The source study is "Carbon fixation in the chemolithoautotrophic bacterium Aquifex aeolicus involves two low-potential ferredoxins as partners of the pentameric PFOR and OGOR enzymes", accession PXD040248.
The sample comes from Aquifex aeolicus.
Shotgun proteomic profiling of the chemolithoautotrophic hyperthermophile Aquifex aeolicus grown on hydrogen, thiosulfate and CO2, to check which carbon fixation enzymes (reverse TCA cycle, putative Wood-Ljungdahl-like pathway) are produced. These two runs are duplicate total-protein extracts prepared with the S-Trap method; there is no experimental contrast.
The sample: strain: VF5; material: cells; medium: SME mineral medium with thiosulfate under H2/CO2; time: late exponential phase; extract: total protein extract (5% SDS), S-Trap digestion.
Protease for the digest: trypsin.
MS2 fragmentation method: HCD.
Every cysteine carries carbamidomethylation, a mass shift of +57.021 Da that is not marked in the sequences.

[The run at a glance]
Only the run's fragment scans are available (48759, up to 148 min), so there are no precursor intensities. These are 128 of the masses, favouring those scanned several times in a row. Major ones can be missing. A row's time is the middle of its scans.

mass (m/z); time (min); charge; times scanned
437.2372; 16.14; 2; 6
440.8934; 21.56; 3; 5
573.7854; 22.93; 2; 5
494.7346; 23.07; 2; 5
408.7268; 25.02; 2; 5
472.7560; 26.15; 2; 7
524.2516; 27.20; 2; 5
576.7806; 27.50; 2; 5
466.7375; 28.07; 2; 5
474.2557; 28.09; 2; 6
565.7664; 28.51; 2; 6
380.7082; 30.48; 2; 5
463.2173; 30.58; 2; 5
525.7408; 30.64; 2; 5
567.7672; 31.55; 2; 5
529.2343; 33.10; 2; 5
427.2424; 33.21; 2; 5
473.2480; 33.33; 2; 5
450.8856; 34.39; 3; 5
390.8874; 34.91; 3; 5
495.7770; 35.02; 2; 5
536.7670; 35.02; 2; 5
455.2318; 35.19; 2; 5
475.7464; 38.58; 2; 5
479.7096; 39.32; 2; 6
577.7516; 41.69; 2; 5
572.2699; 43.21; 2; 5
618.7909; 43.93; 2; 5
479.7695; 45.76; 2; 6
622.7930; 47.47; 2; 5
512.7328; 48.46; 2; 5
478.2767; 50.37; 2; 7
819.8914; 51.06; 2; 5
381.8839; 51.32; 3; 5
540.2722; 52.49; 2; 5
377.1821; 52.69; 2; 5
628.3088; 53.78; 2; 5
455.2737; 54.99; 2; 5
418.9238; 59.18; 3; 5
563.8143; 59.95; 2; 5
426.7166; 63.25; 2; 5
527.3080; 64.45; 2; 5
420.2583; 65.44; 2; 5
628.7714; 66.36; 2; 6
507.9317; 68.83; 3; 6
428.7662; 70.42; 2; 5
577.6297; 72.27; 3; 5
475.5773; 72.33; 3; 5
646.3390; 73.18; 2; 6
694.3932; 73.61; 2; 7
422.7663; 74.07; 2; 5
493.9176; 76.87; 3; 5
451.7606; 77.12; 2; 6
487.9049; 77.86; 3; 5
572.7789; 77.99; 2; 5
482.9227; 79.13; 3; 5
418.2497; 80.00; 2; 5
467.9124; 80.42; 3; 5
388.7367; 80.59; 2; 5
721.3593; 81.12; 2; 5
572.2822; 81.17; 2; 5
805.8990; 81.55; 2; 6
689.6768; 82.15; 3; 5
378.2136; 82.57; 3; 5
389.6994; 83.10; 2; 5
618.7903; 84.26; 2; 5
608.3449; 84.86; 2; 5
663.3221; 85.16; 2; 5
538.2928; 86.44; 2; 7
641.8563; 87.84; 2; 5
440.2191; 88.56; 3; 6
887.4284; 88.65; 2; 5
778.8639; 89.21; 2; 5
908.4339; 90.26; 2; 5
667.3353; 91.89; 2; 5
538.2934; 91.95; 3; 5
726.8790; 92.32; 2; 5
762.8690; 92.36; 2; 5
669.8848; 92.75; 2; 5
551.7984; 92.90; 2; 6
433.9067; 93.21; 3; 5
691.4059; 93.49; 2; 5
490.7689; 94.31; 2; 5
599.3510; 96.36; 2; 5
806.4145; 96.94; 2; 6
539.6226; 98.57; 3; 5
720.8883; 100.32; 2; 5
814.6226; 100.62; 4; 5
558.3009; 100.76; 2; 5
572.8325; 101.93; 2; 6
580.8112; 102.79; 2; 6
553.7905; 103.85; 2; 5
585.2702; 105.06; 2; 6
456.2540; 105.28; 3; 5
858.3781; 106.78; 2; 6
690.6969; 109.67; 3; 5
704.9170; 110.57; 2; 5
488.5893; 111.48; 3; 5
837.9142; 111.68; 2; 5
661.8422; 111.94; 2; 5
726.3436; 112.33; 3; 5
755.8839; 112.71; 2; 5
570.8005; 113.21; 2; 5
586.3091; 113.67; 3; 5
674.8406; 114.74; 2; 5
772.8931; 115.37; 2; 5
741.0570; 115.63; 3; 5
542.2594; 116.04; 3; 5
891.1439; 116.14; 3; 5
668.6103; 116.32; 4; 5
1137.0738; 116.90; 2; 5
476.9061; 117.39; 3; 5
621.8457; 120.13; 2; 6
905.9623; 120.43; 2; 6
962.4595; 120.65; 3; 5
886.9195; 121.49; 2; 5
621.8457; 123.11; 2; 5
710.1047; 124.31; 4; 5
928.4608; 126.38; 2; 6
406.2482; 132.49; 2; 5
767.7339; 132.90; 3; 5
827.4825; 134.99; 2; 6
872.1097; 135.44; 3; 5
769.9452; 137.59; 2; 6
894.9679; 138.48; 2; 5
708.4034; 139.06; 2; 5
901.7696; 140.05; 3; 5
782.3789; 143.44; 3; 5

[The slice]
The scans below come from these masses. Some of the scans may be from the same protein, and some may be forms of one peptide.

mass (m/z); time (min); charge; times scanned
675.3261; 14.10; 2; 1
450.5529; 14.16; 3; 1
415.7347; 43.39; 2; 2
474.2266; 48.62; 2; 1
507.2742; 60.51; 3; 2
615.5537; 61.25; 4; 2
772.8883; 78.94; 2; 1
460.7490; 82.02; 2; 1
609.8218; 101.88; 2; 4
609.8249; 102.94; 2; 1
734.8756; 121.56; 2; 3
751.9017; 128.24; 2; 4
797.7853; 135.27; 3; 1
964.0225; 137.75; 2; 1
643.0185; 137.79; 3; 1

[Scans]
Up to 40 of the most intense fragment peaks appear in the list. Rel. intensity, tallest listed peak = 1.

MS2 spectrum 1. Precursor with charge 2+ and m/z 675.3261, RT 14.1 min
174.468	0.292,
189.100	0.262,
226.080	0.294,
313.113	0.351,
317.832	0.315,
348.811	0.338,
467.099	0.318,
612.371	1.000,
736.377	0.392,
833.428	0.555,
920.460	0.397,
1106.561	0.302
Peptide matches:
* NESVSPPGSHKPN | 0.90
Peak assignments:
y8	833.428
y9	920.460
y7	736.377
b3-H2O	313.113
y11	1106.561
b2-H2O	226.080

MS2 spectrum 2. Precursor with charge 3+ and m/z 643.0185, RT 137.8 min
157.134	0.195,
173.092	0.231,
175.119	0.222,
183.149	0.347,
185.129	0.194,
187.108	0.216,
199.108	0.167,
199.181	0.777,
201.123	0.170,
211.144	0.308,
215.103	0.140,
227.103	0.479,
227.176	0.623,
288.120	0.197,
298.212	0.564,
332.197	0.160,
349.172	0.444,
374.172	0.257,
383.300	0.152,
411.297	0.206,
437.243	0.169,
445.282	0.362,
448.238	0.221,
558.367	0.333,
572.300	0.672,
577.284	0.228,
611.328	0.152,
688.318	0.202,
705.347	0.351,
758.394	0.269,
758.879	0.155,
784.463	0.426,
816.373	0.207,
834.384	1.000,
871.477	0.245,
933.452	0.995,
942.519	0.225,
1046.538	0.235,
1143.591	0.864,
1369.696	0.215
Peptide matches:
* LLAIFPEPLVEQEVSDK | 0.99
Peak assignments:
y7	834.384
y8	933.452
y10	1143.591
a2	199.181
y10++	572.300
b2	227.176
b3	298.212
int(PE)	227.103
y3	349.172
b7	784.463
int(LAIF)	445.282
y6	705.347
int(PL-CO)	183.149
b5	558.367
int(PL)	211.144
int(FPE)	374.172
y9	1046.538
y5	577.284
y4	448.238
int(VS)	187.108
y12	1369.696
y7-H2O	816.373
b4	411.297
y6-NH3	688.318
int(LA-CO)	157.134
int(LA)	185.129
int(PEPL)	437.243
int(PE-CO)	199.108
int(AIF)	332.197
y13++	758.879
a4	383.300

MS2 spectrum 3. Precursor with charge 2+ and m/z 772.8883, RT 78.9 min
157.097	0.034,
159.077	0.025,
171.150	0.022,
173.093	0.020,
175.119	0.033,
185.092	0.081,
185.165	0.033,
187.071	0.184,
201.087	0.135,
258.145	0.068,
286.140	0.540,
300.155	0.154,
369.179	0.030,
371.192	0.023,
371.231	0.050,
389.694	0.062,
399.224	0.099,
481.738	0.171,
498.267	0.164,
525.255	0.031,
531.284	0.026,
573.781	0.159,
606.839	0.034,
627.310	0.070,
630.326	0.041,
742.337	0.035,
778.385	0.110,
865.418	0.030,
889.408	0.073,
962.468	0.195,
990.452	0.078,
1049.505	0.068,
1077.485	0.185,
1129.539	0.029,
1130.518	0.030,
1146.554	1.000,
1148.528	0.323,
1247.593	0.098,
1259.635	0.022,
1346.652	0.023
Peptide matches:
* GEVIPSPSPYTNAGR | 0.99
Peak assignments:
y11	1146.554
b3	286.140
y9	962.468
b2	187.071
y9++	481.738
y11++	573.781
y7	778.385
b4	399.224
int(PS)	185.092
a3	258.145
y10	1049.505
y7++	389.694
a4	371.231
y12++	630.326
int(PS-CO)	157.097
y1	175.119
y10++	525.255
int(PSPS)	369.179
y8	865.418
a2	159.077
y12	1259.635
Probably co-isolated: AEVVASTFDEPPER, charge 2, m/z 773.87; its peaks: b2 201.087, b3 300.155, y4 498.267, y5 627.310, y6 742.337, y7 889.408, y8 990.452, y9 1077.485, y10 1148.528, y11 1247.593, y12 1346.652

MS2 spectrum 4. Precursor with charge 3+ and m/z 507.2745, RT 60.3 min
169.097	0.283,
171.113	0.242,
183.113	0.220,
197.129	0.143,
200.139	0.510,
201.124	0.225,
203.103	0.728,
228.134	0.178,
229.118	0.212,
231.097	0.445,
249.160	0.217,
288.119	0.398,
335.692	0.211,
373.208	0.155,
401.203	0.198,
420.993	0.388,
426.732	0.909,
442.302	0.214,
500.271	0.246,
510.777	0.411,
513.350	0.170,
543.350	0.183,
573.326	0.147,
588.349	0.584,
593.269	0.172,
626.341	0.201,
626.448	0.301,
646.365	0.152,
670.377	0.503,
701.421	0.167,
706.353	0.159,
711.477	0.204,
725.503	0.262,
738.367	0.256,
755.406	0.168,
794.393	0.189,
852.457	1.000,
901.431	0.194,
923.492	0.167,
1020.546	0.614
Peptide matches:
* TEGIVPAPESAHAIK | 0.99
Peak assignments:
y8	852.457
y8++	426.732
a2	203.103
y10	1020.546
b2	231.097
y10++	510.777
b3	288.119
int(PA)	169.097
b5	500.271
int(GI)	171.113
b4	401.203
int(PESAHA)	593.269
y7	755.406
y9	923.492
a4	373.208
int(VP)	197.129

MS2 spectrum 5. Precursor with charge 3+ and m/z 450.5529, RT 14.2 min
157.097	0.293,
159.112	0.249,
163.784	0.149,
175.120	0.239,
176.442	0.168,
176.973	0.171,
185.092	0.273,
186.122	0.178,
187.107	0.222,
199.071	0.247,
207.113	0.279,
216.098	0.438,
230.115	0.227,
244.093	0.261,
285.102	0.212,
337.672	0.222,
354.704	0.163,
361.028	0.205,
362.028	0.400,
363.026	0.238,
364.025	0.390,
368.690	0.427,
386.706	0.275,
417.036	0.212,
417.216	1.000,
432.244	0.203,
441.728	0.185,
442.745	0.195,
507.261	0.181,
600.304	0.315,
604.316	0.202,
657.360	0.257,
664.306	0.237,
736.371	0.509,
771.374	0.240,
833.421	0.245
Peptide matches:
* NESVSPPGSHKPN | 0.75
* another sequence or form | 0.25
Peak assignments:
y8++	417.216
y7	736.371
a2	216.098
y7++	368.690
b2	244.093
y8	833.421
y2	230.115
int(PPGSHK)	604.316

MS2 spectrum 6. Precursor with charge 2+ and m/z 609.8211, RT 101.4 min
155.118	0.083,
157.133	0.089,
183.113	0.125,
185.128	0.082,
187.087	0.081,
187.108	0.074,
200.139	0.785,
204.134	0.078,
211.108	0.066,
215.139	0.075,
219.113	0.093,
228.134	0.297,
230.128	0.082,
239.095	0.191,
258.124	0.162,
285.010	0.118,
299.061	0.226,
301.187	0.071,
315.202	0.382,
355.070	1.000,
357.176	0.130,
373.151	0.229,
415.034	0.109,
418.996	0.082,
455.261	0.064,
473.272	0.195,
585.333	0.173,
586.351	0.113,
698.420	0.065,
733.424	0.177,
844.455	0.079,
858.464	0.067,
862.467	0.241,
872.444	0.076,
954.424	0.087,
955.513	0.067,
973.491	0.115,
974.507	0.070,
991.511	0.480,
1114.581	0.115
Peptide matches:
* NLEEFLGTPAK | 0.99
Peak assignments:
a2	200.139
y9	991.511
y3	315.202
b2	228.134
y8	862.467
y5	473.272
y7	733.424
b3	357.176
y9-H2O	973.491
y6	586.351
y8-H2O	844.455
b2-NH3	211.108
y5-H2O	455.261

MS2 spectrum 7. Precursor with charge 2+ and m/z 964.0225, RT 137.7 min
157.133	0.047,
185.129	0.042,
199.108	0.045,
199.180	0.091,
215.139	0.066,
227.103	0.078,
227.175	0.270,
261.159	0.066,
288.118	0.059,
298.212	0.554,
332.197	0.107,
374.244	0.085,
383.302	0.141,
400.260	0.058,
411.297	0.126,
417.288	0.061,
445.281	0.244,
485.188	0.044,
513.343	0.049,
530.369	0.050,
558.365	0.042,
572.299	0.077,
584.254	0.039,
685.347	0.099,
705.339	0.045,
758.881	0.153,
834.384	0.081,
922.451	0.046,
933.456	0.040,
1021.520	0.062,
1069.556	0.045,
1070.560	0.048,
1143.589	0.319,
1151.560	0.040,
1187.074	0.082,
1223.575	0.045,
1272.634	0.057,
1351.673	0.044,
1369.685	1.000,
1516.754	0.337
The same neutral mass as scan 2, in a different charge state and at about the same time. Shared peaks include that scan's b5, y6, y7, y8, y10, y10++, y12 and y13++.
Peptide matches:
* LLAIFPEPLVEQEVSDK | 0.99
Peak assignments:
y12	1369.685
b3	298.212
y13	1516.754
y10	1143.589
b2	227.175
int(LAIF)	445.281
y13++	758.881
a4	383.302
b4	411.297
int(AIF)	332.197
y12++	685.347
a2	199.180
y7	834.384
int(PE)	227.103
y10++	572.299
int(IF)	261.159
y11	1272.634
a5	530.369
int(LA-CO)	157.133
y6	705.339
int(PE-CO)	199.108
y12-H2O	1351.673
b5	558.365
int(LA)	185.129
y8	933.456

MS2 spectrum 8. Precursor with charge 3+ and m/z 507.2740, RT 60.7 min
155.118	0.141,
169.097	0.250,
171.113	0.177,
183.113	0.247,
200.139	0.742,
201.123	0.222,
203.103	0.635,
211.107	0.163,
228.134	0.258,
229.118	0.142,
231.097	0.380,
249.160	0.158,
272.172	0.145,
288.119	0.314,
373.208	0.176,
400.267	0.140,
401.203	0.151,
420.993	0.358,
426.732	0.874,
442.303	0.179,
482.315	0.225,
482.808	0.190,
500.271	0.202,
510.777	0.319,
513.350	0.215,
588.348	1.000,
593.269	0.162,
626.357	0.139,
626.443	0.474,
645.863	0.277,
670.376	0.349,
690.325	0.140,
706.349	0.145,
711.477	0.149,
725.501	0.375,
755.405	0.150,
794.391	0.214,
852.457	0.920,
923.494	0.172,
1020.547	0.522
Same precursor as scan 4 and at about the same time. The peaks in common include that scan's b4, b5, y7, y8, y8++, y9, y10 and y10++.
Peptide matches:
* TEGIVPAPESAHAIK | 0.99
Peak assignments:
y8	852.457
y8++	426.732
a2	203.103
y10	1020.547
b2	231.097
y10++	510.777
b3	288.119
b5	500.271
a4	373.208
y9	923.494
int(PESAHA)	593.269
b4	401.203
y7	755.405
y6	626.357

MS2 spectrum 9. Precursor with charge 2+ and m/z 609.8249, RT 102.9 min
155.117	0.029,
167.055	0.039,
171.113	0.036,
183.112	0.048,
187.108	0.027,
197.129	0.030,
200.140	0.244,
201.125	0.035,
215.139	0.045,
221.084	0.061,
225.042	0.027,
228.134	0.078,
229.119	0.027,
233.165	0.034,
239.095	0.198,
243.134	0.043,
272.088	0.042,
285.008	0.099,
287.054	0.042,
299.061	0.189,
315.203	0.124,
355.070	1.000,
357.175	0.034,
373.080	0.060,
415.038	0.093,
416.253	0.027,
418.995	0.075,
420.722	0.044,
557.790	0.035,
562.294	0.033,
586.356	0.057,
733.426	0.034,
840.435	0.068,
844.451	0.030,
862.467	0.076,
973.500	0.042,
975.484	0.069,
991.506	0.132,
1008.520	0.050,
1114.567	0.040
The same precursor as scan 6, but 2 min later. Shared peaks include that scan's b2, b3, y3, y6, y7, y8 and y9.
Peptide matches:
* NLEEFLGTPAK | 0.99
Peak assignments:
a2	200.140
y9	991.506
y3	315.203
b2	228.134
y8	862.467
y6	586.356
y9-H2O	973.500
y2-NH3	201.125
b3	357.175
y7	733.426
y8-H2O	844.451
y4	416.253

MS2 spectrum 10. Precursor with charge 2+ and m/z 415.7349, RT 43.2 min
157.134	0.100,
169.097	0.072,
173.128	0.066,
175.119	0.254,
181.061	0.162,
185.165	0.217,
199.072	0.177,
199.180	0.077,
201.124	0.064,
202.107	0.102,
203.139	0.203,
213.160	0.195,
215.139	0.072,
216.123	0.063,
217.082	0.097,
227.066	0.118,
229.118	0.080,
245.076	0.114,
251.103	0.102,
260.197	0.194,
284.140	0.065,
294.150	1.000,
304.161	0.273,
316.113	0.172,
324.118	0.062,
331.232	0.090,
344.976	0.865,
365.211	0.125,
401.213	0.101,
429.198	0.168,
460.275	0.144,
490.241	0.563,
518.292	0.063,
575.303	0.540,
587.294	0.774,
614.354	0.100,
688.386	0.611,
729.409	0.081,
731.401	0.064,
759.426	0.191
Peptide matches:
* AAIDEALK | 0.99
Peak assignments:
y6	688.386
y5	575.303
y2	260.197
y7	759.426
int(DEA)	316.113
int(AIDE)	429.198
y4	460.275
y3	331.232

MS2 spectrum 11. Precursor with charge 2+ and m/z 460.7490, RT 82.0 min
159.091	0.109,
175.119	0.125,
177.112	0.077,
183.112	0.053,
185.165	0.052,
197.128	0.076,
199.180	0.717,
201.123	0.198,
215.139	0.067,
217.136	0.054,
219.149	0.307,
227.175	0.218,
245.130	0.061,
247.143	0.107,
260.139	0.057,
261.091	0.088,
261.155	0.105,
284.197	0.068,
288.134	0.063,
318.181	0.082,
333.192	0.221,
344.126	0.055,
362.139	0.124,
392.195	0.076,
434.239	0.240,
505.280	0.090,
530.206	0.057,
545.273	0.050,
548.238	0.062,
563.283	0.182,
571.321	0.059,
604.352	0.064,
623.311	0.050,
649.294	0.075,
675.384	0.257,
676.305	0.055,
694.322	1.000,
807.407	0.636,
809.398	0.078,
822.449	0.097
Peptide matches:
* ILMETWK | 0.99
Peak assignments:
y5	694.322
a2	199.180
y6	807.407
y3	434.239
y2	333.192
b2	227.175
y4	563.283
int(MET)	362.139
immonium W	159.091
int(ME)	261.091
int(TW)	288.134
int(LM)	245.130
int(TW-CO)	260.139
int(MET-H2O)	344.126
y5-H2O	676.305
int(LM-CO)	217.136
y4-H2O	545.273
Probably co-isolated: VFAVLMNK, charge 2, m/z 461.27; its peaks: b2 247.143, y2 261.155, b3 318.181, y3 392.195, y4 505.280, y5 604.352, y6 675.384, y7 822.449

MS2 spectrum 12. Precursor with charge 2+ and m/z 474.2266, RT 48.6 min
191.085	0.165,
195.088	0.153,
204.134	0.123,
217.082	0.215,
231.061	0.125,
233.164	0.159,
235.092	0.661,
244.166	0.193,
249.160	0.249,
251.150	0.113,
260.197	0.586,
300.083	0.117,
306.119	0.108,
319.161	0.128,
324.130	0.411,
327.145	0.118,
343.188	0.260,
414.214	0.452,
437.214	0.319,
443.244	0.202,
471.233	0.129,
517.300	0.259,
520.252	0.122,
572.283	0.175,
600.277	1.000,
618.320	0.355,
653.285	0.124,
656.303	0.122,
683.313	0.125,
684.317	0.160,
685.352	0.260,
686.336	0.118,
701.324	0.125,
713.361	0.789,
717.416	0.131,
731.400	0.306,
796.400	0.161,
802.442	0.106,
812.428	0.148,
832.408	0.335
Peptide matches:
* YLHGELTD | 0.98
Peak assignments:
b5	600.277
b6	713.361
y2	235.092
b3	414.214
int(HGE)	324.130
int(LHGE)	437.214
a2	249.160
y2-H2O	217.082
a5	572.283
b7-H2O	796.400
b4	471.233
y6-H2O	653.285
y6-H2O++	327.145
int(HGE-H2O)	306.119

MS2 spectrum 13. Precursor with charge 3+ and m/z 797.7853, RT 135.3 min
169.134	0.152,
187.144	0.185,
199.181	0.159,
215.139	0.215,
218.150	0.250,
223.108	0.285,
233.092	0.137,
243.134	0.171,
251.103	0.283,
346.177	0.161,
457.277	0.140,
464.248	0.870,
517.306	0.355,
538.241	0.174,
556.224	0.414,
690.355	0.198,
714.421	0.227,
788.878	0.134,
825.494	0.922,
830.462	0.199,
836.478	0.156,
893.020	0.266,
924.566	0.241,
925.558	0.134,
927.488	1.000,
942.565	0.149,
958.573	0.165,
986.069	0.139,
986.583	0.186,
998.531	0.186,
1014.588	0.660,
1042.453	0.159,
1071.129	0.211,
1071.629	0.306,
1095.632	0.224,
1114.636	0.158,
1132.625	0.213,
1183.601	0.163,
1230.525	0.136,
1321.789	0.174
Peptide matches:
* YSLGSVLNHVLLHQTVIGLEAK | 0.99
Peak assignments:
y19++	1014.588
y5	517.306
y20++ iso1	1071.629
a2	223.108
b2	251.103
y16++	893.020
y2	218.150
y20+++	714.421
y10	1095.632
y20++	1071.129
y12	1321.789
y9	958.573
b3-H2O	346.177
y21++	1114.636
y15++	836.478
y17++	942.565
y18++	986.069
b2-H2O	233.092

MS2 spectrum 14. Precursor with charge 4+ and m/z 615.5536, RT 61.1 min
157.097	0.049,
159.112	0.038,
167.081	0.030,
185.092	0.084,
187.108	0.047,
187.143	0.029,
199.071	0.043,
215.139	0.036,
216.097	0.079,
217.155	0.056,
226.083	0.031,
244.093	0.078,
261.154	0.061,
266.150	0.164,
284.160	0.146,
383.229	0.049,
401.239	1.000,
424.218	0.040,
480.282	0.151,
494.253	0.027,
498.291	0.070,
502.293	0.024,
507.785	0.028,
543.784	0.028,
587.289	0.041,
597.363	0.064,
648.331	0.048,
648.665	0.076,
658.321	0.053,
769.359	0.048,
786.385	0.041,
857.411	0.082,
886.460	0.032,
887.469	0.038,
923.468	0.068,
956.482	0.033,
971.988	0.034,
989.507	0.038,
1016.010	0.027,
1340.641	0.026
Peptide matches:
* NESVSPPGSHKPNTAVAQAYYNK | 0.90
Peak assignments:
int(VSP-H2O)	266.150
int(VSP)	284.160
y7	857.411
a2	216.097
b2	244.093
y18+++ iso1	648.665
y17++	923.468
y2	261.154
y5	658.321
y6-NH3	769.359
y18+++	648.331
y6	786.385
y4	587.289
y3	424.218
y18++	971.988
y8	956.482
b2-H2O	226.083

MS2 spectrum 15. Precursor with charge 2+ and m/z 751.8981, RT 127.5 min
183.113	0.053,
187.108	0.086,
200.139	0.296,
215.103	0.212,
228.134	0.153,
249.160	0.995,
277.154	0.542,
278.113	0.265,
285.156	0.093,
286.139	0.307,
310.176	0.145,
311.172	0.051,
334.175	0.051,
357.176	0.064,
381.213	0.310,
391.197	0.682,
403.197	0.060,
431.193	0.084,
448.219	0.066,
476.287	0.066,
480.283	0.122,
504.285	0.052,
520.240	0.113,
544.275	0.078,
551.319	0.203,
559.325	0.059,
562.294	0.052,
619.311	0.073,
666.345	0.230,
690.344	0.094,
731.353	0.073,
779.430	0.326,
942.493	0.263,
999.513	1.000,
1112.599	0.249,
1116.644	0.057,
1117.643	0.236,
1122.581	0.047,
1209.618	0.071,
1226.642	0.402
Peptide matches:
* LYNLGYIDAVAYK | 0.99
Peak assignments:
y9	999.513
a2	249.160
b3	391.197
b2	277.154
y11	1226.642
y7	779.430
y3	381.213
int(DAV)	286.139
int(NL-CO)	200.139
int(YN)	278.113
y8	942.493
y10	1112.599
y6	666.345
y5	551.319
int(NL)	228.134
y2	310.176
y4	480.283
int(NLG)	285.156
b5-NH3	544.275
y11-NH3	1209.618
a4	476.287
int(YNLG)	448.219
int(DAVA)	357.176
b4	504.285
int(LGY)	334.175
b10	1122.581

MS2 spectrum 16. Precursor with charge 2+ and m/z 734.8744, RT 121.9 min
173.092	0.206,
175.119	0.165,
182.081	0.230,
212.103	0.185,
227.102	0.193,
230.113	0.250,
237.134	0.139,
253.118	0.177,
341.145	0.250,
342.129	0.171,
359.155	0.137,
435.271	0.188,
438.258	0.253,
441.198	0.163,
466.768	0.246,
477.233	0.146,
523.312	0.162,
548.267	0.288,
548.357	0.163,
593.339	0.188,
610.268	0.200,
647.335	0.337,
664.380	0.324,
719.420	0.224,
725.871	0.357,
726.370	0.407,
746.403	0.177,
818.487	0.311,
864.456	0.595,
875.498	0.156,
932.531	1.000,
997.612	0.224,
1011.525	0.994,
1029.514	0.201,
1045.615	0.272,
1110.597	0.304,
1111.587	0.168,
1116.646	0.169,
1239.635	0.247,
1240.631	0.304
Peptide matches:
* QTEVFEAAVTFAR | 0.99
Peak assignments:
y9	1011.525
y8	864.456
parent-H2O++ iso1	726.370
parent-H2O++	725.871
y6	664.380
y11 iso1	1240.631
y10	1110.597
b3-H2O	341.145
b2	230.113
y11	1239.635
y5	593.339
b2-H2O	212.103
b3-NH3	342.129
y1	175.119
b4-NH3	441.198
int(TEVF)	477.233
b3	359.155

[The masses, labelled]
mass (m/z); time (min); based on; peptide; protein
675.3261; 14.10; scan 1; NESVSPPGSHKPN; trpB2
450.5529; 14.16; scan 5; NESVSPPGSHKPN (uncertain); trpB2, if the peptide is right
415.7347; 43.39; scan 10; AAIDEALK; trpB2
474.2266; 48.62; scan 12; YLHGELTD; trpB2
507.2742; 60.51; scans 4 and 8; TEGIVPAPESAHAIK; trpB2
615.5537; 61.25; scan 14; NESVSPPGSHKPNTAVAQAYYNK; trpB2
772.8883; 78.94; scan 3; GEVIPSPSPYTNAGR; trpB2
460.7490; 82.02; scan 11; ILMETWK; trpB2
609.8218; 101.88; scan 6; NLEEFLGTPAK; trpB2
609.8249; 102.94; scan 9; NLEEFLGTPAK; trpB2
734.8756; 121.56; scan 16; QTEVFEAAVTFAR; trpB2
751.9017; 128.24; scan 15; LYNLGYIDAVAYK; trpB2
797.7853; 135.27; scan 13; YSLGSVLNHVLLHQTVIGLEAK; trpB2
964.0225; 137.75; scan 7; LLAIFPEPLVEQEVSDK; trpB2
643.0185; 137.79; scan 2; LLAIFPEPLVEQEVSDK; trpB2

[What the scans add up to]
- Scans 1, 2, 3, 4, 6, 7, 8, 9, 10, 11, 12, 13, 14, 15 and 16: 12 peptides of Tryptophan synthase beta chain 2 (trpB2, O67409). These scans cover residues 43-59, 85-95, 100-122, 170-191, 223-244, 351-399 and 427-434 of its 434 residues. Scan 5 may belong here too.